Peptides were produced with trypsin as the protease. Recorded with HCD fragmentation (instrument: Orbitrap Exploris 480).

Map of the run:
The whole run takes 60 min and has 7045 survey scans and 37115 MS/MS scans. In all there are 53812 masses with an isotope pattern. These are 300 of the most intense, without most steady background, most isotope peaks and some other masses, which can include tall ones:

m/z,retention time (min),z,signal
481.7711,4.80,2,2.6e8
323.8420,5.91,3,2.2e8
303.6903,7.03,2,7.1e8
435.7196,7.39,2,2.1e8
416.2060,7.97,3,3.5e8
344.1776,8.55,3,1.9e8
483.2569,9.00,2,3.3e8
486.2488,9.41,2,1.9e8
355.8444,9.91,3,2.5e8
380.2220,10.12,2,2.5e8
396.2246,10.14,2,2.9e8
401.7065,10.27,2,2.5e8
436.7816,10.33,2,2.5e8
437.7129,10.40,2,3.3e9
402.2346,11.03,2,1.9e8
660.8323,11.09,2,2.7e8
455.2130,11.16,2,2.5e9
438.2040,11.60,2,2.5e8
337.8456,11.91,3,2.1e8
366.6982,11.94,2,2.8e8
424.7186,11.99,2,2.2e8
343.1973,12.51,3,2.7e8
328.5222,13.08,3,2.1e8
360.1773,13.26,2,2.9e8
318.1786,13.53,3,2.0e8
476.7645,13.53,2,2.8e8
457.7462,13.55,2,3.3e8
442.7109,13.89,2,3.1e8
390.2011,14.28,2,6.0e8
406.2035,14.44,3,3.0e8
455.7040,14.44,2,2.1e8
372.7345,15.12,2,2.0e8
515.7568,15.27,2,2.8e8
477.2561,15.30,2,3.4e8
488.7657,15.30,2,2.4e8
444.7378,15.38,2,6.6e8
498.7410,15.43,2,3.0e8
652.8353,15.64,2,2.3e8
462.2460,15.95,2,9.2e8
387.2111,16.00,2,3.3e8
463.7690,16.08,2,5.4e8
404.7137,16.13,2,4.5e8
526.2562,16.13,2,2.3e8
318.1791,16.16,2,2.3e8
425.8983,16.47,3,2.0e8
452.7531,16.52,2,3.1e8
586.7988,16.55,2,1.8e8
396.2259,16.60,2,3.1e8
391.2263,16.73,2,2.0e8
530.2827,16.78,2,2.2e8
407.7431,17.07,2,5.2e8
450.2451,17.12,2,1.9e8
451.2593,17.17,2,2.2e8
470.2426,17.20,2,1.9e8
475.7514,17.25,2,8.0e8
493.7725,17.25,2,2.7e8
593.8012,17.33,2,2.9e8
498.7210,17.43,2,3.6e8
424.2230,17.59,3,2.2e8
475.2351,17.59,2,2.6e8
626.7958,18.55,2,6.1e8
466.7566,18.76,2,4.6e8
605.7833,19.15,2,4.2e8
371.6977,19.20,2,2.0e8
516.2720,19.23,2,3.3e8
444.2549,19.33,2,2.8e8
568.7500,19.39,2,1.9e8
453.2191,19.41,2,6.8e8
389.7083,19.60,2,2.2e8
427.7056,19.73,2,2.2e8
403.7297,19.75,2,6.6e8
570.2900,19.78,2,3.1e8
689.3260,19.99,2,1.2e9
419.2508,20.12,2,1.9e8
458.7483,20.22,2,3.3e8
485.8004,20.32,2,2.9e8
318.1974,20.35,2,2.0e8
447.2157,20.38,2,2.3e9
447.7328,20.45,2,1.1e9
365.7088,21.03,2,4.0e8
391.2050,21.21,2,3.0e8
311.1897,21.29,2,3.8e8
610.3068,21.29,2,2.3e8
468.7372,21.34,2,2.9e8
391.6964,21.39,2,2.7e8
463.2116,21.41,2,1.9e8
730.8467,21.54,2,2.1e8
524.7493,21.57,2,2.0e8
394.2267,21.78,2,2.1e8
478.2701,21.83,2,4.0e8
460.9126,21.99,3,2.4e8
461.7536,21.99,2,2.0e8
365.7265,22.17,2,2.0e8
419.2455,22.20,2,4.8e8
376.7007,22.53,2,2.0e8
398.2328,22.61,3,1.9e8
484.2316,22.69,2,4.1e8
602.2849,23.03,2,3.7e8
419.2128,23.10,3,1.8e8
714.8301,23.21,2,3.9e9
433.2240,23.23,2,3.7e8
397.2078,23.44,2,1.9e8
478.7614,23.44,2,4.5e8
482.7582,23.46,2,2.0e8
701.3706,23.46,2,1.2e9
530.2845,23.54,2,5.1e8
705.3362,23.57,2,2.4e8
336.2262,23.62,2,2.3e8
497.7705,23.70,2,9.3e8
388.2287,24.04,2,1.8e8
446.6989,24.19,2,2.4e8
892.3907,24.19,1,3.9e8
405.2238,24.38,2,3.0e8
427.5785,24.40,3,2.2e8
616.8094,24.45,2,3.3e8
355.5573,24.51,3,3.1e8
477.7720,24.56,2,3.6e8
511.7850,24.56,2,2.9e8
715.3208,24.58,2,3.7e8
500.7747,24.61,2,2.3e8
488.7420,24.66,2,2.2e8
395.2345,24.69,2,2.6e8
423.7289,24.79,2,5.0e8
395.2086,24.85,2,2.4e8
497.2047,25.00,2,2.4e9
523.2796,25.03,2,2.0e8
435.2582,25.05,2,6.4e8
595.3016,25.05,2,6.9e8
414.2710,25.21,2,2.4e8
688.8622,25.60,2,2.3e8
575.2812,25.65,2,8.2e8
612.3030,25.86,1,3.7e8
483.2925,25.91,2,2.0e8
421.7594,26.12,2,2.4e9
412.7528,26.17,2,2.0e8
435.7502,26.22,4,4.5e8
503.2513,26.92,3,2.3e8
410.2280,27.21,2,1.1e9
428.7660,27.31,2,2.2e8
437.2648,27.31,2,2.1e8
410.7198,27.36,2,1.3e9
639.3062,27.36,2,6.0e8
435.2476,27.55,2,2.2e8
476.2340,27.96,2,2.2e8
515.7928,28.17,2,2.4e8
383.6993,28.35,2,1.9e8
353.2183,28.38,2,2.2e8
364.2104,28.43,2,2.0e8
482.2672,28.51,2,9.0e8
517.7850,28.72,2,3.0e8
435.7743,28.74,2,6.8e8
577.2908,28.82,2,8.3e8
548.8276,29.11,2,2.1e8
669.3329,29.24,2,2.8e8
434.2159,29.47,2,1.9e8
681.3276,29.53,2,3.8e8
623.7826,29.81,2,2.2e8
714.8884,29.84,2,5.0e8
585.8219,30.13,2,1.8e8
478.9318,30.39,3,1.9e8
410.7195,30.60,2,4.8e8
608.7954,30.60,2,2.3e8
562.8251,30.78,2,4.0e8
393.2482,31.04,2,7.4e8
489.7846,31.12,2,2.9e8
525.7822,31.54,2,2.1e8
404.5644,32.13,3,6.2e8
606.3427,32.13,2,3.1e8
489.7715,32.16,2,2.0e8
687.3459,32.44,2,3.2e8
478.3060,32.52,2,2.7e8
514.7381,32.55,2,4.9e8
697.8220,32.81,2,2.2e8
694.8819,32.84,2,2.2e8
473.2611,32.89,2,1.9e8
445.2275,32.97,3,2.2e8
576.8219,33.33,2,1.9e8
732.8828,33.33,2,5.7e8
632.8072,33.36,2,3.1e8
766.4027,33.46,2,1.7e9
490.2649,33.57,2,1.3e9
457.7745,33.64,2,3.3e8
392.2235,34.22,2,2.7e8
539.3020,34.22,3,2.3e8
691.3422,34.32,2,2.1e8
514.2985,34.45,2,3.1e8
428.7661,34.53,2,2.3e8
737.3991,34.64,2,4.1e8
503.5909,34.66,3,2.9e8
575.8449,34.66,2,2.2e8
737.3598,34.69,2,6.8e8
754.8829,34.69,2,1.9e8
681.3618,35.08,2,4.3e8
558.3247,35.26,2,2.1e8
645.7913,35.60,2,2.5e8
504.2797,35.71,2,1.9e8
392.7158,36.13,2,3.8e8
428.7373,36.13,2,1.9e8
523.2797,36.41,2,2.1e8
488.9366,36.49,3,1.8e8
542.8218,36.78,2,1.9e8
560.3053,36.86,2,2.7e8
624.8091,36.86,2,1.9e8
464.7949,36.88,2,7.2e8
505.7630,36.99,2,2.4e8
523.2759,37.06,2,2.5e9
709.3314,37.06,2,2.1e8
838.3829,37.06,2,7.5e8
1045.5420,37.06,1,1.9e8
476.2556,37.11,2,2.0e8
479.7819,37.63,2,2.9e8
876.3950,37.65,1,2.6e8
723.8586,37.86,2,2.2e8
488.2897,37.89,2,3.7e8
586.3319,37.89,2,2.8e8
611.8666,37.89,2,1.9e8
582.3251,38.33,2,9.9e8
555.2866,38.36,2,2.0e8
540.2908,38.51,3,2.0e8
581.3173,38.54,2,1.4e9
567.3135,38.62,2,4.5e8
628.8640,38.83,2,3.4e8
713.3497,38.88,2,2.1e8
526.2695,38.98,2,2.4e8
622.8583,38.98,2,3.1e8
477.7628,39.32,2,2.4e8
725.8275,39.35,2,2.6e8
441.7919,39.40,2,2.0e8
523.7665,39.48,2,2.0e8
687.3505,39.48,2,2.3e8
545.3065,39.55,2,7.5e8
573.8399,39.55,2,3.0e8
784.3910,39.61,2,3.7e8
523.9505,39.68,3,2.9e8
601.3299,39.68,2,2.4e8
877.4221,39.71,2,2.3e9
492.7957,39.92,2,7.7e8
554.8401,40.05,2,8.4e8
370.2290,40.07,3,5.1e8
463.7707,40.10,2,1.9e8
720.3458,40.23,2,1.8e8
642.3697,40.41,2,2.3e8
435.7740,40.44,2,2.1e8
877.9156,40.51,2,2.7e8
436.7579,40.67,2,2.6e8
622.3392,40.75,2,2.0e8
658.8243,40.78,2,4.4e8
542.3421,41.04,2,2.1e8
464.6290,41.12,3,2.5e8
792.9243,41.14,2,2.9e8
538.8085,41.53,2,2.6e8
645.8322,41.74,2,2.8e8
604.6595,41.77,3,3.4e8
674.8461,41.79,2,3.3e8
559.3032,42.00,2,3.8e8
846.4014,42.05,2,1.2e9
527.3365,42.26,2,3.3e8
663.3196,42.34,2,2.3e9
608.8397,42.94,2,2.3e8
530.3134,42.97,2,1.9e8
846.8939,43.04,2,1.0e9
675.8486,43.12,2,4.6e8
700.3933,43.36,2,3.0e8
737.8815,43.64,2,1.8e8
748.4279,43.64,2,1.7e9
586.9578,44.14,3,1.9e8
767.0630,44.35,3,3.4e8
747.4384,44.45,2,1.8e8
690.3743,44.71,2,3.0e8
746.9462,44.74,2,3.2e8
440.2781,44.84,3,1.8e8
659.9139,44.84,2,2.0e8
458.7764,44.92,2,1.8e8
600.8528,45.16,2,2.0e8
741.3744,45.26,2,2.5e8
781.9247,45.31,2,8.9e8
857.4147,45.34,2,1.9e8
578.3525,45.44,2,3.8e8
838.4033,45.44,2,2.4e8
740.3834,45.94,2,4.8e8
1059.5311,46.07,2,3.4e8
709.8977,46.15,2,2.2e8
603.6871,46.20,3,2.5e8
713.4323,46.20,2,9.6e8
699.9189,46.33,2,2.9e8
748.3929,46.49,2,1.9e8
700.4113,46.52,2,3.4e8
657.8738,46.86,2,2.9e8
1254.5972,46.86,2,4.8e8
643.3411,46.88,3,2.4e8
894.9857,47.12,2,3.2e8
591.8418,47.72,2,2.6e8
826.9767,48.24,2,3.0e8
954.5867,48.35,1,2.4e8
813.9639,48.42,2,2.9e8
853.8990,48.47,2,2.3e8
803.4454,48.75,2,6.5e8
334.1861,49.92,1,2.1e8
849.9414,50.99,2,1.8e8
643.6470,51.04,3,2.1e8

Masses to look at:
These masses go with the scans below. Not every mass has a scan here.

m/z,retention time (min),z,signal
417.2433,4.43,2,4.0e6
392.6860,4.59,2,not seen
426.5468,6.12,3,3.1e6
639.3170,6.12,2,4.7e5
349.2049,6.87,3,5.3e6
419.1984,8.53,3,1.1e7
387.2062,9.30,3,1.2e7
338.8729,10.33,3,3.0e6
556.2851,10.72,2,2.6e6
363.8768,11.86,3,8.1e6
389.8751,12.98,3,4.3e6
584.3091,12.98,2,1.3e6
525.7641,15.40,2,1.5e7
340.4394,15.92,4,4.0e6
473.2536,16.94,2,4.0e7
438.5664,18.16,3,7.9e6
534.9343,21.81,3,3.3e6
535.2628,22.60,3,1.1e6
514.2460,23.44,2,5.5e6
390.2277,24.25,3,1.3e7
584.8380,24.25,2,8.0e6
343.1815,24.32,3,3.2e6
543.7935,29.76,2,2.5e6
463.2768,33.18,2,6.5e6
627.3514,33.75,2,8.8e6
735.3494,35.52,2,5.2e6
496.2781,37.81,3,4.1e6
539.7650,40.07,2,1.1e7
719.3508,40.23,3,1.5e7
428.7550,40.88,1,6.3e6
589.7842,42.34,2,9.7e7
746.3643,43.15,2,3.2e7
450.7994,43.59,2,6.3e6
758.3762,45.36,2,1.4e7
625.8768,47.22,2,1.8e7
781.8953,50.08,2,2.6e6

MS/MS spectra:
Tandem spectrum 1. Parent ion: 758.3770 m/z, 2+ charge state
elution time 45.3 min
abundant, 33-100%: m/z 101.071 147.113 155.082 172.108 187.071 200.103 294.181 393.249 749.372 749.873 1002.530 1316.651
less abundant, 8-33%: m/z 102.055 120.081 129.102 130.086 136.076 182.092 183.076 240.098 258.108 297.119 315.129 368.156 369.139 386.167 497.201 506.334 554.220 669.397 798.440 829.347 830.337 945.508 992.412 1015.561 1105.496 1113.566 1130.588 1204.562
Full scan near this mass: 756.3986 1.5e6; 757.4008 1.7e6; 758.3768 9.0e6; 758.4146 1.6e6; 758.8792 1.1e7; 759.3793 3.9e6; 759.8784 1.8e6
Ions assigned: -
Interpretation: none found

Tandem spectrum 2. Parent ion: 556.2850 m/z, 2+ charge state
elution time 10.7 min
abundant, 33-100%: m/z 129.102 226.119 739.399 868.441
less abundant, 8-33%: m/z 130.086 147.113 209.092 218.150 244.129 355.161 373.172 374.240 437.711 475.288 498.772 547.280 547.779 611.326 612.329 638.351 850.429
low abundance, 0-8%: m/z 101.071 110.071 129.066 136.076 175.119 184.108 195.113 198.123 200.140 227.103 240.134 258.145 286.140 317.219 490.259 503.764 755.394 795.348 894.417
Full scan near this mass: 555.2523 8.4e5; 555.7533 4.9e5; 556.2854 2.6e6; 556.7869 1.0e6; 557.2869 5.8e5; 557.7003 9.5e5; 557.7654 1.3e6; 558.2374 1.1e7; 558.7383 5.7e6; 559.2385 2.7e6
Ions assigned: y1 (147.113), y2 (218.150), y3 (317.219), y4 (374.240), y5 (475.288), y6 (638.351), y7 (739.399), y8 (868.441), y9^2 (498.772), b2 (244.129), b3 (373.172), b7 (795.348), b8 (894.417), y1-H2O (129.102), y1-NH3 (130.086), y2-H2O (200.140), y8-H2O (850.429), y9-NH3^2 (490.259), b2-H2O (226.119), b2-NH3 (227.103), b3-H2O (355.161), prec-H2O^2 (547.280), int KE-H2O (240.134), int KE (258.145), Y immonium (136.076), prec-H2O^2 isotope (547.779)
Interpretation: DKETYTGVAK
Conf.: 0.99

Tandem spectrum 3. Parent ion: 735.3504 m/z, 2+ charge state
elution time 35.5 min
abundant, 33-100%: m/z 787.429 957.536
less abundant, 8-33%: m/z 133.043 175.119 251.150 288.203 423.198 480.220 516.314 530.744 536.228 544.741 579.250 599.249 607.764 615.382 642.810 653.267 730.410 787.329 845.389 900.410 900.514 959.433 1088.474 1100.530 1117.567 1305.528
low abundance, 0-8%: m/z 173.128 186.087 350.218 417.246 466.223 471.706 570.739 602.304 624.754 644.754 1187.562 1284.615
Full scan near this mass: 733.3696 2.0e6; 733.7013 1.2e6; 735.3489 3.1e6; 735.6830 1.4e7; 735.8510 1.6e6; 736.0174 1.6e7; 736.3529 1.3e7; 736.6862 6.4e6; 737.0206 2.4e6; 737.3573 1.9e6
Ions assigned: y4 (599.249), y6 (787.329), y7 (900.410), y9 (1100.530), y10 (1187.562), y11 (1284.615), y11^2 (642.810), b2 (186.087), C(cam) immonium (133.043)
Interpretation: ANPSSLLSTC(cam)YEK
Conf.: 0.99
Probable second peptide in the scan: LHVHDENNEC(cam)GIGDVVEIR, 3+, precursor 735.68. Ions: y1 (175.119), b2 (251.150), y2 (288.203), b3 (350.218), y3 (417.246), y4 (516.314), b5 (602.304), y5 (615.382), y6 (730.410), y7 (787.429), b7 (845.389), y8 (900.514), y9 (957.536), b8 (959.433), b9 (1088.474), y10 (1117.567), b11 (1305.528)

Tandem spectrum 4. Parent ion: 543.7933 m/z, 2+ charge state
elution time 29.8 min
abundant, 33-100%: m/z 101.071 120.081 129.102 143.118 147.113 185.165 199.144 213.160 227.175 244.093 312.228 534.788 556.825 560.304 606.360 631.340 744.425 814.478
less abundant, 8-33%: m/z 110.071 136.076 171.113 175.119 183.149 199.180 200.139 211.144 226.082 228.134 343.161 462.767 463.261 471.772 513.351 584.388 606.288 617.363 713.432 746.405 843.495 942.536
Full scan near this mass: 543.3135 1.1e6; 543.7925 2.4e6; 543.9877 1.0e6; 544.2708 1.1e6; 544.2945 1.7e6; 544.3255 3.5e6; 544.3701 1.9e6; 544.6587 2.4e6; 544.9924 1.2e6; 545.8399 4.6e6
Ions assigned: y1 (147.113), y6 (560.304), y7 (631.340), y8 (744.425), y9 (843.495), b2 (244.093), b3 (343.161), y1-H2O (129.102), y2-H2O (200.139), b2-H2O (226.082), a1 (101.071), prec-H2O^2 (534.788)
Interpretation: QDVLAAAEAAK
Conf.: 0.99

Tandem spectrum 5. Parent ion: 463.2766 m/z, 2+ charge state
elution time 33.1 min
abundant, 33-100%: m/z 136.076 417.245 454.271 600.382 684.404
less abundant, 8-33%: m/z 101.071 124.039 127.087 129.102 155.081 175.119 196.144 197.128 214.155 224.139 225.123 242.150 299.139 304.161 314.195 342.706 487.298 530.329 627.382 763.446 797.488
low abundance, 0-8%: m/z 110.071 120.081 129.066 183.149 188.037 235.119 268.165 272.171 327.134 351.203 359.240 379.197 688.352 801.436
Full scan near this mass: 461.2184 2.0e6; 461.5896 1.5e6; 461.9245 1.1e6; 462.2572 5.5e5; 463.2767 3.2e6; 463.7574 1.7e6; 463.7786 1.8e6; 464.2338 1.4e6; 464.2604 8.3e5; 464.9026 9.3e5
Ions assigned: y1 (175.119), y2 (304.161), y3 (417.245), y4 (530.329), y5 (627.382), y5^2 (314.195), y6 (684.404), y6^2 (342.706), y7 (797.488), b2 (242.150), b2-H2O (224.139), b2-NH3 (225.123), b4-NH3 (379.197), a1 (101.071), a2 (214.155), prec-H2O^2 (454.271), int GP-CO (127.087), int GP (155.081), int LGP (268.165)
Interpretation: QLGPLLER
Conf.: 0.99

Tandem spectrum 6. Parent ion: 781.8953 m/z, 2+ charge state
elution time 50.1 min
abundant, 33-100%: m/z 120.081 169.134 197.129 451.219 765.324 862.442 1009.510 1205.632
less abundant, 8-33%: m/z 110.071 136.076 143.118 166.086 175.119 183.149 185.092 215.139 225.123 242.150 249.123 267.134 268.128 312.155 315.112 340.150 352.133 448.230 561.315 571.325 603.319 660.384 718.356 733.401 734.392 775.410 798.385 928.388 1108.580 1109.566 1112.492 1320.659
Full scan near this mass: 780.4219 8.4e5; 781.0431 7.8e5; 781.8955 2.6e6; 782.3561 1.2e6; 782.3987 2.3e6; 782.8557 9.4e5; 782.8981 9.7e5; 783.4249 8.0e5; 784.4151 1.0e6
Ions assigned: y1 (175.119), y3 (448.230), y4 (561.315), y5 (660.384), y6 (775.410), y7 (862.442), y8 (1009.510), y9 (1108.580), y10 (1205.632), y10^2 (603.319), y11 (1320.659), b2-H2O (225.123), b3-H2O (340.150), a2 (215.139), int PV-CO (169.134), int PV (197.129), int DPV (312.155), F immonium (120.081)
Interpretation: ELDPVFSDVLWSR
Conf.: 0.99

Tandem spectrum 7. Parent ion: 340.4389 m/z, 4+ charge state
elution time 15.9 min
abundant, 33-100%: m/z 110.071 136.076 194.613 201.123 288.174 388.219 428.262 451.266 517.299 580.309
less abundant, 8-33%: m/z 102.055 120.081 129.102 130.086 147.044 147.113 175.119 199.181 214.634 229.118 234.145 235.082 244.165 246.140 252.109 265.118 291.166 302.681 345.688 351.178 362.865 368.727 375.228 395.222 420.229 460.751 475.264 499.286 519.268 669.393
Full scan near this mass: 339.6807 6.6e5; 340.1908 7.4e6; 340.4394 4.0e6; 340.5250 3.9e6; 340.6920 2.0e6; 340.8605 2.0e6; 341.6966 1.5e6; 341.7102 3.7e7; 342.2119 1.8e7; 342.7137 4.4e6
Ions assigned: y1 (175.119), y4 (428.262), y4^2 (214.634), y9^2 (475.264), y10^3 (362.865), y12^3 (420.229), b2 (201.123), a3 (244.165), E immonium (102.055), H immonium (110.071)
Interpretation: VTAHLAEAHPGVR at M+1
Conf.: 0.99

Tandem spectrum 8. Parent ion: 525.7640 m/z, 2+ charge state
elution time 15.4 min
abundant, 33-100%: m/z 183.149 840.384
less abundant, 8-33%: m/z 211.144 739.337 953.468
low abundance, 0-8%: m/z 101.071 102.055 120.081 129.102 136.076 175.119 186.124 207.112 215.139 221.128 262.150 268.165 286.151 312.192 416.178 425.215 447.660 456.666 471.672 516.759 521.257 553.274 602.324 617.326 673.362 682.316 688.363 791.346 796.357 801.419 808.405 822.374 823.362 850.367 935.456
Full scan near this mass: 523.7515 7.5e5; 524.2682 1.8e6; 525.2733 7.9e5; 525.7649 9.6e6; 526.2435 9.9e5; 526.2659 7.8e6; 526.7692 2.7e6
Ions assigned: y1 (175.119), y2 (262.150), y3 (425.215), y4 (553.274), y5 (682.316), y6 (739.337), y7 (840.384), y8 (953.468), b2 (211.144), b3 (312.192), y7-H2O (822.374), y7-NH3 (823.362), y8-H2O (935.456), a2 (183.149), prec-H2O^2 (516.759), int IT (215.139), int TGEQ (416.178), Q immonium (101.071), E immonium (102.055), Y immonium (136.076)
Interpretation: PITGEQYSR
Conf.: 0.99

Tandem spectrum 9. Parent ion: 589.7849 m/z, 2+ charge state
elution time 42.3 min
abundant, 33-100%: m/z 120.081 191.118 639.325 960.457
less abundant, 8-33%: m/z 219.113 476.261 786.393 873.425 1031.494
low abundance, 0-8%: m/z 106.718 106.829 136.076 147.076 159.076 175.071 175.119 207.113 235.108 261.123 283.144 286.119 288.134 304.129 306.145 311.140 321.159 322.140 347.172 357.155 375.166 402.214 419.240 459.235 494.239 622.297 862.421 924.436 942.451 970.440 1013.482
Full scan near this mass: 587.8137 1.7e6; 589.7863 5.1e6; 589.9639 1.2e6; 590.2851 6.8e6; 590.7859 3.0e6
Ions assigned: y1 (175.119), y3 (419.240), y4 (476.261), y5 (639.325), y6 (786.393), y7 (873.425), y8 (960.457), y9 (1031.494), b2 (219.113), b3 (306.145), y3-NH3 (402.214), y4-NH3 (459.235), y5-NH3 (622.297), y8-H2O (942.451), y9-H2O (1013.482), b3-H2O (288.134), b4-H2O (375.166), a2 (191.118), int SS-CO (147.076), int AS (159.076), int SS (175.071), int SF-CO (207.113), int SF (235.108), int FY-CO (283.144), int SSF-H2O (304.129), int FY (311.140), int SSF (322.140), F immonium (120.081), Y immonium (136.076)
Interpretation: FASSFYGPFR
Conf.: 0.99

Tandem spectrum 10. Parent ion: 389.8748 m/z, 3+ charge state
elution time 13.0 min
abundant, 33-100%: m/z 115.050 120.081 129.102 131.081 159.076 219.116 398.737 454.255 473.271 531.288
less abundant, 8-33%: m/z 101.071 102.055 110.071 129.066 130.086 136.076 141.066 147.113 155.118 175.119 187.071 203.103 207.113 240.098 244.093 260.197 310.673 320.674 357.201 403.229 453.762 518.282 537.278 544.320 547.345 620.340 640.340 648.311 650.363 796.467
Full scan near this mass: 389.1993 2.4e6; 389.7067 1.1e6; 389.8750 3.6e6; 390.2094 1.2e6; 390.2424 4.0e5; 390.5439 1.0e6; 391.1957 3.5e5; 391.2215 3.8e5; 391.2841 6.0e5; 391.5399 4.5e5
Ions assigned: y1 (147.113), y2 (260.197), y7 (796.467), y7^2 (398.737), b2 (115.050), b3 (244.093), y1-H2O (129.102), y1-NH3 (130.086), y8-H2O^2 (453.762), y8-NH3^2 (454.255), y9-H2O^2 (518.282), int PGRPE (537.278), int PGRPEL (650.363), Q immonium (101.071), E immonium (102.055)
Interpretation: GGEQPGRPELK
Conf.: 0.99

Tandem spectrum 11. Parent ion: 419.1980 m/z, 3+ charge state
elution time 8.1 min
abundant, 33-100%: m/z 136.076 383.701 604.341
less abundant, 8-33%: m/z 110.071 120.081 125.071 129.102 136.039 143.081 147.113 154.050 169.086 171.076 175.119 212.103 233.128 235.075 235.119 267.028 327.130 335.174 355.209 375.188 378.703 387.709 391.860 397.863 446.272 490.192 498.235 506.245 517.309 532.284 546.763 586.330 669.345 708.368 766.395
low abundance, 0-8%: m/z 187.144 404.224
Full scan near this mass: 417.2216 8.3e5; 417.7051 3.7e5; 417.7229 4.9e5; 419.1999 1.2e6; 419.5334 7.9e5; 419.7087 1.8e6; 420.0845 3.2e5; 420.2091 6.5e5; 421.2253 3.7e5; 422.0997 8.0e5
Ions assigned: y1 (175.119), y9^2 (506.245), prec-CH4SO^3 (397.863), H immonium (110.071)
Interpretation: M(ox)PPTHTDEGVR
Conf.: 0.55

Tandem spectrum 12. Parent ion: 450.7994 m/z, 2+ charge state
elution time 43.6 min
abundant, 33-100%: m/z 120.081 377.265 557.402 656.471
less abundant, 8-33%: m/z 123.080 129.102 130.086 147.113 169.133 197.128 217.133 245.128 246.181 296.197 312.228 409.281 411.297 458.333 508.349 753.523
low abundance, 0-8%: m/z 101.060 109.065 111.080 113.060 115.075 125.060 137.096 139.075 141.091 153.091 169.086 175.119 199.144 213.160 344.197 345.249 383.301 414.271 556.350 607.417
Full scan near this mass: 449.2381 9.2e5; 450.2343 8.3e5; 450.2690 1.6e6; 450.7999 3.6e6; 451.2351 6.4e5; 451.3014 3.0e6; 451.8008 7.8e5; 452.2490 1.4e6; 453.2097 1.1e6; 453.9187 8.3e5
Ions assigned: y1 (147.113), y2 (246.181), y3 (345.249), y4 (458.333), y5 (557.402), y6 (656.471), y7 (753.523), y7^2 (377.265), b2 (245.128), b3 (344.197), b5 (556.350), y1-H2O (129.102), y1-NH3 (130.086), a2 (217.133), int PV-CO (169.133), int PV (197.128), int VV (199.144), int VL (213.160), int PVV (296.197), int VVL (312.228), int PVVL (409.281), int VVLV (411.297), int PVVLV (508.349), int PVVLVV (607.417), F immonium (120.081)
Interpretation: FPVVLVVK
Conf.: 0.99

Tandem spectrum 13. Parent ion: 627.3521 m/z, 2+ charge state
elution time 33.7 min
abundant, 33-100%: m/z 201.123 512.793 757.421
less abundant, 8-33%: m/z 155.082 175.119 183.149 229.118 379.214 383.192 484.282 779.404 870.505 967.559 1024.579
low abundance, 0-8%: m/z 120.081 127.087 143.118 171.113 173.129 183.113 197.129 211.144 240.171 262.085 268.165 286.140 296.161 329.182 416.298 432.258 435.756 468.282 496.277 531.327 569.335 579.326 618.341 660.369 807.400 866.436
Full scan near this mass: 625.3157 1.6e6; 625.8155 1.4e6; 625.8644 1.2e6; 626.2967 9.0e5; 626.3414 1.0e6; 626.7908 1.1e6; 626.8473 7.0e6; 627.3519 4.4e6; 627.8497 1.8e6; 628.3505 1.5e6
Ions assigned: y1 (175.119), y3 (416.298), y4 (531.327), y5 (660.369), y6 (757.421), y6^2 (379.214), y7 (870.505), y7^2 (435.756), y8 (967.559), y8^2 (484.282), y9 (1024.579), y9^2 (512.793), y10^2 (569.335), b2 (229.118), b3 (286.140), b4 (383.192), b5 (496.277), a2 (201.123), a5 (468.282), prec-NH3^2 (618.341), int GP-CO (127.087), int LG-CO (143.118), int GP (155.082), int LG (171.113), int PL-CO (183.149), int PL (211.144), int LGP (268.165)
Interpretation: DLGPLPEDKLR at M+1
Conf.: 0.99

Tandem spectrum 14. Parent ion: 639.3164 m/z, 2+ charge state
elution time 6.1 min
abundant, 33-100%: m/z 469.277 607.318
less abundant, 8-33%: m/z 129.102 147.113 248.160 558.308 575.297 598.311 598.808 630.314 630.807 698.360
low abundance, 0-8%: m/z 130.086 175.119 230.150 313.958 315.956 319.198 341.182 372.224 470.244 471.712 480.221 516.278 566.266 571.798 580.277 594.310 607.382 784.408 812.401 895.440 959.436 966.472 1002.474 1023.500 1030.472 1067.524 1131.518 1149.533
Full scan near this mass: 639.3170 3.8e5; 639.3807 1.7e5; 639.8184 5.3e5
Ions assigned: y1 (147.113), y2 (248.160), y3 (319.198), y5 (580.277), b4 (470.244), b6 (698.360), b7 (812.401), b8 (959.436), b8^2 (480.221), b9 (1030.472), b10 (1131.518), b10^2 (566.266), y1-H2O (129.102), y1-NH3 (130.086), y2-H2O (230.150), y5-CH4SO (516.278), b8-CH4SO (895.440), b8-NH3^2 (471.712), b9-CH4SO (966.472), b10-CH4SO (1067.524), a7 (784.408), a9 (1002.474), prec-CH4SO^2 (607.318), prec-H2O^2 (630.314), prec-NH3^2 (630.807)
Interpretation: ANQRLDNM(ox)ATK
Conf.: 0.99

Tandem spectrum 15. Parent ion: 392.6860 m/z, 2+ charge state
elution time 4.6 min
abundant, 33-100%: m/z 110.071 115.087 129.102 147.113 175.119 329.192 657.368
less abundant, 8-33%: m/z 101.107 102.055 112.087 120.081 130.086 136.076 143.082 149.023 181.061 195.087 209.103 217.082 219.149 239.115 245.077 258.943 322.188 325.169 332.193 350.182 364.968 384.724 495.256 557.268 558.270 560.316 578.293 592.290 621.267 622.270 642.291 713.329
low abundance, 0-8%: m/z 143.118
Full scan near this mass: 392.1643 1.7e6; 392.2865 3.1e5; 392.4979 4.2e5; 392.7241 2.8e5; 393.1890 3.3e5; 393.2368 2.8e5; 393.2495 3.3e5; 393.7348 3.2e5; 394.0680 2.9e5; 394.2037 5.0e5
Ions assigned: y1 (147.113), y3 (332.193), y4 (495.256), y5 (642.291), y6 (713.329), b2 (143.082), y1-H2O (129.102), y1-NH3 (130.086), y5-CH4SO (578.293), a2 (115.087), K immonium (101.107), Y immonium (136.076)
Interpretation: AAM(ox)YGQK
Conf.: 0.99

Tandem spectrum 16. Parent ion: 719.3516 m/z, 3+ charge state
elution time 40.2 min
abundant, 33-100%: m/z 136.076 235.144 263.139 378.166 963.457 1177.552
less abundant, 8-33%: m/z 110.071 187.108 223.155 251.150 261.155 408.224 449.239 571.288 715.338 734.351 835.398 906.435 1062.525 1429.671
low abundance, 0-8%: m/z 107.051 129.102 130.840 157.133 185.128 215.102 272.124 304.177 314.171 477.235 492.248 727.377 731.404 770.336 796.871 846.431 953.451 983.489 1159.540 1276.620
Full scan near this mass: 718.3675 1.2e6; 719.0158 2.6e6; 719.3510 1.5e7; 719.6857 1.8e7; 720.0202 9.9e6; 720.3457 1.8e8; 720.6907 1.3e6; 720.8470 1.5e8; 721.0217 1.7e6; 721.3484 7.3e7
Ions assigned: y7 (731.404), y8 (846.431), y9 (983.489), y9^2 (492.248), y13 (1429.671), y13^2 (715.338), y14^2 (796.871), y17^2 (953.451), b2 (251.150), b6 (727.377), b3-H2O (304.177), a2 (223.155), int AIE (314.171), H immonium (110.071), Y immonium (136.076)
Interpretation: HIAIEYPYDAHDEGGLSLR
Conf.: 0.90
Probable second peptide in the scan: YVDVGATYYFNK, 2+, precursor 720.35. Ions: y2 (261.155), b2 (263.139), b3 (378.166), y3 (408.224), b4 (477.235), y4 (571.288), y5 (734.351), y6 (835.398), y7 (906.435), y8 (963.457), y9 (1062.525), y10 (1177.552), y11 (1276.620)

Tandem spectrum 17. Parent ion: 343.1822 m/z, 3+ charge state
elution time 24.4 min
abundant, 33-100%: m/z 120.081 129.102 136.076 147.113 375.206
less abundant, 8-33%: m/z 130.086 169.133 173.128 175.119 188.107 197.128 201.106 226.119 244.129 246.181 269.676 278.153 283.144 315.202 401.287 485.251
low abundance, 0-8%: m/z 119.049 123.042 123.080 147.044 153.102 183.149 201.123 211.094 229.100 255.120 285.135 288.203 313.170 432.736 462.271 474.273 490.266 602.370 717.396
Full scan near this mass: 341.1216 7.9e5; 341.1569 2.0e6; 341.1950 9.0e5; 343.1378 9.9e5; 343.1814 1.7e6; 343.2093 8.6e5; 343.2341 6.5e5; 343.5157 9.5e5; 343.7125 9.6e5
Ions assigned: y1 (147.113), y2 (278.153), y3 (375.206), y3^2 (188.107), y4 (474.273), y5 (602.370), y6 (717.396), y7^2 (432.736), y1-H2O (129.102), y1-NH3 (130.086), a2 (283.144), int VP-CO (169.133), int VP (197.128), int PM-CO (201.106), int PM (229.100), int DK (244.129), int FDKV (490.266), F immonium (120.081), Y immonium (136.076)
Interpretation: YFDKVPMK
Conf.: 0.99

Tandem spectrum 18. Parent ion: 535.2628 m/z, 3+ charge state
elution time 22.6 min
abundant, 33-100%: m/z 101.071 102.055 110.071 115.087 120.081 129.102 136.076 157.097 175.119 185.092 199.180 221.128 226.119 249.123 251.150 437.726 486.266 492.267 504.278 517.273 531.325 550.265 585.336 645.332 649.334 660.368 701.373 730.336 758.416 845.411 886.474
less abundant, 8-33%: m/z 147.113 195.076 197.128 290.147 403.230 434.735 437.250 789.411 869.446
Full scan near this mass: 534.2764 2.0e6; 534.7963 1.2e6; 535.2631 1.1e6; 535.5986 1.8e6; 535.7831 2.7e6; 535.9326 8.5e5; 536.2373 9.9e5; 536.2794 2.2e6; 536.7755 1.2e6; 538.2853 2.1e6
Ions assigned: y1 (175.119), y3 (403.230), y4 (550.265), y5 (649.334), y7^2 (437.726), b7 (730.336), y4-CH4SO (486.266), y5-CH4SO (585.336), Q immonium (101.071), E immonium (102.055)
Interpretation: SKNN(deam)GIDPQVM(ox)VER
Conf.: 0.70
Next best: SKN(deam)NGIDPQVM(ox)VER - 0.15
Too few site-determining ions to place the modification firmly.

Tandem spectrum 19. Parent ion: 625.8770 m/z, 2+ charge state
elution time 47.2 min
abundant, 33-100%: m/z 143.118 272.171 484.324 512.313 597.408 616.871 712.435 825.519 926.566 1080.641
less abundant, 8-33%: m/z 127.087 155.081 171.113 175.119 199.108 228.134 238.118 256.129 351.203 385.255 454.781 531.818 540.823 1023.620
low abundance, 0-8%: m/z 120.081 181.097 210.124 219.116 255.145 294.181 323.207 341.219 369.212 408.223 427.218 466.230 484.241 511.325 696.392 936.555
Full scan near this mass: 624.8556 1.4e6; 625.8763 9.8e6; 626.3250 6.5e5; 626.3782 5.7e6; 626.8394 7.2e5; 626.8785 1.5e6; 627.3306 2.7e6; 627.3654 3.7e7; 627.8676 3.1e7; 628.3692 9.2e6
Ions assigned: y1 (175.119), y2 (272.171), y3 (385.255), y4 (484.324), y5 (597.408), y6 (712.435), y7 (825.519), y8 (926.566), y9 (1023.620), y9^2 (512.313), y10 (1080.641), y10^2 (540.823), b2 (171.113), b3 (228.134), y2-NH3 (255.145), y8-H2O^2 (454.781), y10-H2O^2 (531.818), b3-H2O (210.124), b5-H2O (408.223), a2 (143.118), prec-H2O^2 (616.871), int GP-CO (127.087), int GP (155.081), int PT-H2O (181.097), int PT (199.108), int GPT-H2O (238.118), int GPT (256.129), int IGPT (369.212), int PTLD (427.218)
Interpretation: GIGPTLDLVIPR
Conf.: 0.99

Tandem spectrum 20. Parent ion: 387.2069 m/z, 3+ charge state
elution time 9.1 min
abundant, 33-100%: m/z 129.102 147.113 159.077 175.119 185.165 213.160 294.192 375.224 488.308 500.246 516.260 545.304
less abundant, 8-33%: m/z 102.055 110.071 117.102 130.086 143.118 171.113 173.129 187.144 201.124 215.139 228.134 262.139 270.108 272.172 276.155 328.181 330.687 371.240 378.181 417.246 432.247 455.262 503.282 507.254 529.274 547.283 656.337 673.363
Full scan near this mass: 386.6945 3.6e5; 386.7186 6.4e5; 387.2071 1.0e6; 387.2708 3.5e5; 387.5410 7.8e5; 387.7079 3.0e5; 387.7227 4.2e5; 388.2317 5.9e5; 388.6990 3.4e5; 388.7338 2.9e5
Ions assigned: y1 (147.113), y2 (262.139), y4 (547.283), y5^2 (330.687), b4 (500.246), b8^2 (507.254), y1-H2O (129.102), y1-NH3 (130.086), y4-H2O (529.274), E immonium (102.055)
Interpretation: IRDDIERDK
Conf.: 0.99

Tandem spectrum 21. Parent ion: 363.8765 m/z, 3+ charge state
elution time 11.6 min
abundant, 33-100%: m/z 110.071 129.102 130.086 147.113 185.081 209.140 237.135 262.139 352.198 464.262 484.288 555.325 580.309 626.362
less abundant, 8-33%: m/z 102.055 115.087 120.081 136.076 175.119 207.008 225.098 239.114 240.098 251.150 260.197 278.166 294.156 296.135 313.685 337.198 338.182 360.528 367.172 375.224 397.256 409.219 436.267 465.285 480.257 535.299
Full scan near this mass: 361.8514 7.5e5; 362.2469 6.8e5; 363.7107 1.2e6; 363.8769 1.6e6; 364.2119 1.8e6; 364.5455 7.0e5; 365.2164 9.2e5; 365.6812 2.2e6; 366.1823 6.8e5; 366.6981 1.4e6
Ions assigned: y1 (147.113), y2 (260.197), y3 (397.256), y4 (484.288), y5 (555.325), y5^2 (278.166), y6 (626.362), y6^2 (313.685), b2 (237.135), b3 (294.156), b5 (464.262), b6 (535.299), y1-H2O (129.102), y1-NH3 (130.086), b8-H2O^2 (338.182), a2 (209.140), a5 (436.267), int SH (225.098), int HL (251.150), int ASH (296.135), int AASH (367.172), int ASHL (409.219), H immonium (110.071)
Interpretation: HVGAVAASHLK
Conf.: 0.99

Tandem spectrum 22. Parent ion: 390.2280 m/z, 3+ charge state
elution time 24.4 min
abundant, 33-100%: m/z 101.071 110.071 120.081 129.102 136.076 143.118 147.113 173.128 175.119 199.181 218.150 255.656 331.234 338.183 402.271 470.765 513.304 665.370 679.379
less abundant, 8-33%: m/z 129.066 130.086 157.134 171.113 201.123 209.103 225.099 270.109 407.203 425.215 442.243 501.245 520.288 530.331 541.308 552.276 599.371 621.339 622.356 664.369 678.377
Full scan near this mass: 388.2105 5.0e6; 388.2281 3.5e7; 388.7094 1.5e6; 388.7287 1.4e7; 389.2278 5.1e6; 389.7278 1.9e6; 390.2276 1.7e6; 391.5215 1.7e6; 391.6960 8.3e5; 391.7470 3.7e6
Ions assigned: y1 (147.113), y2 (218.150), y3 (331.234), y4 (402.271), y5 (530.331), b2 (201.123), b3 (338.183), b4 (425.215), y1-H2O (129.102), y1-NH3 (130.086), y5-NH3 (513.304), b4-H2O (407.203), b5-H2O (520.288), b6-H2O (621.339), a2 (173.128), Q immonium (101.071), H immonium (110.071)
Interpretation: TVHSLTQALAK
Conf.: 0.99

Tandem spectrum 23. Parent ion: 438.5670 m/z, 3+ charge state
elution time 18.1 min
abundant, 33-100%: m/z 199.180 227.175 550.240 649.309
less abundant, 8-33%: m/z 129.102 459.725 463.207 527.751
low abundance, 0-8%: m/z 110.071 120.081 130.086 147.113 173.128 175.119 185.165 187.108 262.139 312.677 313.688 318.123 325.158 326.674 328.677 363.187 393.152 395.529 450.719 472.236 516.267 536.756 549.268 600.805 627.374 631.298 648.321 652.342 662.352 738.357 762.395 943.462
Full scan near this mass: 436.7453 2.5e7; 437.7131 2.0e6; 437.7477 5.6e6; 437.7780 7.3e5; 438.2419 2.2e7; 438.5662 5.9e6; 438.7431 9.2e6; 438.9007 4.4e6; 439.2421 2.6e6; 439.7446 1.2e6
Ions assigned: y1 (147.113), y2 (262.139), y3 (363.187), y4 (549.268), y5 (662.352), y8 (943.462), y8^2 (472.236), y9^2 (536.756), y10^2 (600.805), b6 (652.342), b6^2 (326.674), y1-H2O (129.102), y1-NH3 (130.086), y9-H2O^2 (527.751), H immonium (110.071)
Interpretation: LKESGHIWTDK
Conf.: 0.90

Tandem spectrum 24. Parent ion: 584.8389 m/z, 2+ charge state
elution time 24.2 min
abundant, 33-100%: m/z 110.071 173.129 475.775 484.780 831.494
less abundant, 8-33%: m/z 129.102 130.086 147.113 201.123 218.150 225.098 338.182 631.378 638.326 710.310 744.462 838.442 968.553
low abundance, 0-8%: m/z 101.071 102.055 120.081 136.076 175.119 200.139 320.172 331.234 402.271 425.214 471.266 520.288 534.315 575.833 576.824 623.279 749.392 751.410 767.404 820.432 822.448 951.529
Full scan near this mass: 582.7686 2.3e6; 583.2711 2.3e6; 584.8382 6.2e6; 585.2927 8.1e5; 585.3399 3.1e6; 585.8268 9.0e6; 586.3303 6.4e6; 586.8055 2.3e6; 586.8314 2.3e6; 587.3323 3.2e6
The same neutral mass as scan 22, at another charge and at about the same time. Recurring here: that scan's b2, b3, b4, y1, y2, y3 and y4.
Ions assigned: y1 (147.113), y2 (218.150), y3 (331.234), y4 (402.271), y6 (631.378), y7 (744.462), y8 (831.494), y9 (968.553), y9^2 (484.780), y10^2 (534.315), b2 (201.123), b3 (338.182), b4 (425.214), b7 (767.404), b8 (838.442), b9 (951.529), y1-H2O (129.102), y1-NH3 (130.086), y2-H2O (200.139), y9-H2O^2 (475.775), b5-H2O (520.288), b7-H2O (749.392), b8-H2O (820.432), a2 (173.129), prec-H2O^2 (575.833), int HS (225.098), Q immonium (101.071), H immonium (110.071)
Interpretation: TVHSLTQALAK
Conf.: 0.99

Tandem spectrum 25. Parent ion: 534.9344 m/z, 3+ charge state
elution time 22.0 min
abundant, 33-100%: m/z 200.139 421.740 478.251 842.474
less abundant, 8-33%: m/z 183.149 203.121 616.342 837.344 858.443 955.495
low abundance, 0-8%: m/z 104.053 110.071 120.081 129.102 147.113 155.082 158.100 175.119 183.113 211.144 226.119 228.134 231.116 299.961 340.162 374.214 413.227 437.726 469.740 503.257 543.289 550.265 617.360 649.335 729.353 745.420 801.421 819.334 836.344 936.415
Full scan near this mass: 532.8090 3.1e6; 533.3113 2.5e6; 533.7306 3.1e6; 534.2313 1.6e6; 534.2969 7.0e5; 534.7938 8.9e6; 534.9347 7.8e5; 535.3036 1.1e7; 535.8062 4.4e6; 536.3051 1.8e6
Ions assigned: y1 (175.119), y4 (550.265), y5 (649.335), y7^2 (437.726), b7 (729.353), M immonium (104.053)
Interpretation: SKNNGIDPQVM(ox)VER
Conf.: 0.90

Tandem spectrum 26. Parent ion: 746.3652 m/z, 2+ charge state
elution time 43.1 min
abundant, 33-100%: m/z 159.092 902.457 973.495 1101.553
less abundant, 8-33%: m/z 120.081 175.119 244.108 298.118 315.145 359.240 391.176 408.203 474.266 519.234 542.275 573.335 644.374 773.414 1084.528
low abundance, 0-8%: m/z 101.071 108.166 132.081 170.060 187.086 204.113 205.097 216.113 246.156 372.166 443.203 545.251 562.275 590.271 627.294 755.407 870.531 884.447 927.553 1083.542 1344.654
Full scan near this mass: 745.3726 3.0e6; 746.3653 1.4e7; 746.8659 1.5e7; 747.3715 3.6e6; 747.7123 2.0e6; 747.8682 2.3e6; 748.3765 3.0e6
Ions assigned: y1 (175.119), y2 (246.156), y3 (359.240), y4 (474.266), y5 (573.335), y6 (644.374), y7 (773.414), y8 (902.457), y9 (973.495), y10 (1101.553), y12 (1344.654), b2 (205.097), b3 (391.176), b4 (519.234), b5 (590.271), y7-H2O (755.407), y8-H2O (884.447), y10-H2O (1083.542), y10-NH3 (1084.528), y10-H2O^2 (542.275), b2-H2O (187.086), a5 (562.275), int GW-CO (216.113), int GW (244.108), int WQ (315.145), int GWQ (372.166), int GWQA (443.203), Q immonium (101.071), F immonium (120.081), W immonium (159.092)
Interpretation: FGWQAEEAVDIAR
Conf.: 0.99

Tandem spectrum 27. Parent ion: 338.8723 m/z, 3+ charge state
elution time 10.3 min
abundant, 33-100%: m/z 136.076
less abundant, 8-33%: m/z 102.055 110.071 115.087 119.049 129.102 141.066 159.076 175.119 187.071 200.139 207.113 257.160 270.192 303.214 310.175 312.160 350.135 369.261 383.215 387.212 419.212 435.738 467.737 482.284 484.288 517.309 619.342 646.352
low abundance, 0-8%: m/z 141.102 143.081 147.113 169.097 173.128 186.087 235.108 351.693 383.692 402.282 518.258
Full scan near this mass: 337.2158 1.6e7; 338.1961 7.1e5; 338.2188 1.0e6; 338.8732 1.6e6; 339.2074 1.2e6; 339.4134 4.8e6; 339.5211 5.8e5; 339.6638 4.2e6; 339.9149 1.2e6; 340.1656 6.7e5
Ions assigned: y1 (147.113), y2 (303.214), y3 (402.282), y5 (646.352), b2 (270.192), b3 (369.261), b4 (484.288), y1-H2O (129.102), y4-H2O^2 (257.160), E immonium (102.055)
Interpretation: RIVDEVRK
Conf.: 0.99
Probable second peptide in the scan: YADAPAM(ox)HVAHR, 4+, precursor 339.41. Ions: y1 (175.119), b2 (235.108), b3 (350.135), y3 (383.215), y4 (482.284), y5 (619.342)

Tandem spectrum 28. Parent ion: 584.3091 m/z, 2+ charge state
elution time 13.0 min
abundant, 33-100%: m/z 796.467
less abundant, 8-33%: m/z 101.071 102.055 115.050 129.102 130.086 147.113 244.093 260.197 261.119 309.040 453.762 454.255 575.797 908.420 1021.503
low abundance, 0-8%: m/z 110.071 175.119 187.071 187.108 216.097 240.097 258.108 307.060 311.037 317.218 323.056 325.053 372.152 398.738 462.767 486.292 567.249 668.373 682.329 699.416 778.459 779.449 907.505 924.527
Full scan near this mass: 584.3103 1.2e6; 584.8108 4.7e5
Same neutral mass as scan 10, at another charge and at about the same time. Recurring here: scan 10's b2, b3, y1, y2, y7 and y7^2.
Ions assigned: y1 (147.113), y2 (260.197), y4 (486.292), y6 (699.416), y7 (796.467), y7^2 (398.738), y8 (924.527), y8^2 (462.767), b2 (115.050), b3 (244.093), b4 (372.152), b7 (682.329), b9 (908.420), b10 (1021.503), y1-H2O (129.102), y1-NH3 (130.086), y7-H2O (778.459), y8-NH3 (907.505), y8-H2O^2 (453.762), y8-NH3^2 (454.255), a3 (216.097), prec-NH3^2 (575.797), int GE (187.071), int EQ-H2O (240.097), int EQ (258.108), Q immonium (101.071), E immonium (102.055)
Interpretation: GGEQPGRPELK
Conf.: 0.99

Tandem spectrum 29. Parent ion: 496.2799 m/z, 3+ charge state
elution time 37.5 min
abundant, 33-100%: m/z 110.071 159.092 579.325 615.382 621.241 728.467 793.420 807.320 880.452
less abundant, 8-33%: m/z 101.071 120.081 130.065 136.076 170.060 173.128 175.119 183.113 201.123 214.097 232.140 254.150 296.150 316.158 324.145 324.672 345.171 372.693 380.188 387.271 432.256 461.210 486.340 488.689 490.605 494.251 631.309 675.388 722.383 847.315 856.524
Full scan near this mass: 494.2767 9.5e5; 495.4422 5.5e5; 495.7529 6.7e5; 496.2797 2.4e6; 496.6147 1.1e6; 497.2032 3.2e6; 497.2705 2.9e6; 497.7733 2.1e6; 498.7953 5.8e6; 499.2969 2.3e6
Ions assigned: y1 (175.119), y3 (387.271), y4 (486.340), y5 (615.382), y6 (728.467), y7 (856.524), y11^2 (675.388), b2 (324.145), b4 (494.251), b5 (631.309), b5^2 (316.158), b6^2 (380.188), a2 (296.150), prec-NH3^3 (490.605), Q immonium (101.071), H immonium (110.071), W immonium (159.092)
Interpretation: HWVAHQIEVIVR
Conf.: 0.99

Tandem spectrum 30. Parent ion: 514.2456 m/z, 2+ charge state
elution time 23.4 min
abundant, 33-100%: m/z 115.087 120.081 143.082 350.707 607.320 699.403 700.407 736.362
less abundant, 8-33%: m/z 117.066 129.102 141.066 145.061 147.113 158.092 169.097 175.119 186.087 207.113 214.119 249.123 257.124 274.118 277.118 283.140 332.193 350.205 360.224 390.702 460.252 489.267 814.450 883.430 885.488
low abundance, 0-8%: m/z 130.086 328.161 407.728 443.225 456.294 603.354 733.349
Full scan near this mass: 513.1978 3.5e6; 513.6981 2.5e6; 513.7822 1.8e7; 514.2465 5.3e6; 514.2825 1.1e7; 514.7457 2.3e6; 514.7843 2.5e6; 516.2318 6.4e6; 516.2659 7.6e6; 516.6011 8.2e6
Ions assigned: y1 (147.113), y3 (332.193), y4 (460.252), y5 (607.320), y6 (736.362), y7 (883.430), b2 (145.061), y1-H2O (129.102), y1-NH3 (130.086), y4-NH3 (443.225), b3-H2O (274.118), a2 (117.066), F immonium (120.081)
Interpretation: GSFEFQGQK
Conf.: 0.99
Probable second peptide in the scan: AAANPLEAAAK, 2+, precursor 513.78. Ions: b2 (143.082), b3 (214.119), b4 (328.161), y4 (360.224), y5 (489.267), y7 (699.403)

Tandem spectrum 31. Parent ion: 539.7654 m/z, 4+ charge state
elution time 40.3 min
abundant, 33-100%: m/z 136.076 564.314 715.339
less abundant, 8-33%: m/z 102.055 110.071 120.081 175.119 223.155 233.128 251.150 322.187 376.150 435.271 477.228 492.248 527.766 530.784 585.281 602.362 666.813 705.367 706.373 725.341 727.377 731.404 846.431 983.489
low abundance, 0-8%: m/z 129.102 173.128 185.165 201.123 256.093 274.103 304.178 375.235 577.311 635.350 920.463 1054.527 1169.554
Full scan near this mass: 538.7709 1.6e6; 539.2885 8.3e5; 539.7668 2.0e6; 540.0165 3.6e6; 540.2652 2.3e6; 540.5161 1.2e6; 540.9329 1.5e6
Same neutral mass as scan 16, at another charge and at about the same time. Shared peaks include scan 16's b2, b6, y7, y8, y9, y9^2 and y13^2.
Ions assigned: y1 (175.119), y3 (375.235), y6 (602.362), y7 (731.404), y8 (846.431), y9 (983.489), y9^2 (492.248), y10 (1054.527), y10^2 (527.766), y11 (1169.554), y11^2 (585.281), y12^2 (666.813), y13^2 (715.339), y13^3 (477.228), b2 (251.150), b3 (322.187), b4 (435.271), b5 (564.314), b6 (727.377), b3-H2O (304.178), a2 (223.155), int LS-CO (173.128), int LS (201.123), int PYD (376.150), E immonium (102.055), H immonium (110.071), Y immonium (136.076)
Interpretation: HIAIEYPYDAHDEGGLSLR
Conf.: 0.99

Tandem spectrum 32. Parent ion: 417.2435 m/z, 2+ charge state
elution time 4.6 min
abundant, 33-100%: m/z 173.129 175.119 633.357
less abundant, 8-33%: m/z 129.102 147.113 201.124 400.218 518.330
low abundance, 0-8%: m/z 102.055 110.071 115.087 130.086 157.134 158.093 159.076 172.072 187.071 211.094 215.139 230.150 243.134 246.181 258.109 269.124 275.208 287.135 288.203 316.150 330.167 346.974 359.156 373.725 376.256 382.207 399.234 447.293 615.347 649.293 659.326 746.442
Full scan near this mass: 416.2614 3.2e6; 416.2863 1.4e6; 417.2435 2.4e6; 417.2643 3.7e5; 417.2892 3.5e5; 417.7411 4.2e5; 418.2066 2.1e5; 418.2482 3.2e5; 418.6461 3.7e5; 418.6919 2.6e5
Ions assigned: y1 (147.113), y2 (275.208), y3 (376.256), y4 (447.293), y5 (518.330), y6 (633.357), y7 (746.442), y7^2 (373.725), b2 (201.124), b3 (316.150), y1-H2O (129.102), y1-NH3 (130.086), y6-H2O (615.347), a2 (173.129), int DA-CO (159.076), int DA (187.071), int TK (230.150), int DAA (258.109), int DAAT (359.156)
Interpretation: SLDAATKK
Conf.: 0.90

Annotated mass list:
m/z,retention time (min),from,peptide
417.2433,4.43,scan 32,SLDAATKK
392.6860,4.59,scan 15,AAM(ox)YGQK
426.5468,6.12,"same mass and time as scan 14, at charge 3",ANQRLDNM(ox)ATK
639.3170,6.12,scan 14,ANQRLDNM(ox)ATK
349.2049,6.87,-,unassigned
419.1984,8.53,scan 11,M(ox)PPTHTDEGVR (uncertain)
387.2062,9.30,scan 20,IRDDIERDK
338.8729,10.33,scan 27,RIVDEVRK
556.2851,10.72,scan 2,DKETYTGVAK
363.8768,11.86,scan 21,HVGAVAASHLK
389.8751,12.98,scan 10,GGEQPGRPELK
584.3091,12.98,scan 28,GGEQPGRPELK
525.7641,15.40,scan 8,PITGEQYSR
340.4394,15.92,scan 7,VTAHLAEAHPGVR at M+1
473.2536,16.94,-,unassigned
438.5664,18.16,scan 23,LKESGHIWTDK
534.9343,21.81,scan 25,SKNNGIDPQVM(ox)VER
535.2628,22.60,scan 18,SKNN(deam)GIDPQVM(ox)VER (site uncertain)
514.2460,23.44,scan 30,GSFEFQGQK
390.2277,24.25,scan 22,TVHSLTQALAK
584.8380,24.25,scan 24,TVHSLTQALAK
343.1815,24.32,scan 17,YFDKVPMK
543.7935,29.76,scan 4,QDVLAAAEAAK
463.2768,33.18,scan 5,QLGPLLER
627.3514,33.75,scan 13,DLGPLPEDKLR at M+1
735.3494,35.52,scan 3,ANPSSLLSTC(cam)YEK
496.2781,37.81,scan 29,HWVAHQIEVIVR
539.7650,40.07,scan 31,HIAIEYPYDAHDEGGLSLR
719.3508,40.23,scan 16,HIAIEYPYDAHDEGGLSLR
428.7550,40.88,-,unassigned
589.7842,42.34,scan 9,FASSFYGPFR
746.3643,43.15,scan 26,FGWQAEEAVDIAR
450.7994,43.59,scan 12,FPVVLVVK
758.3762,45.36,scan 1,unassigned
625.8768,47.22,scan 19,GIGPTLDLVIPR
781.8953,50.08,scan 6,ELDPVFSDVLWSR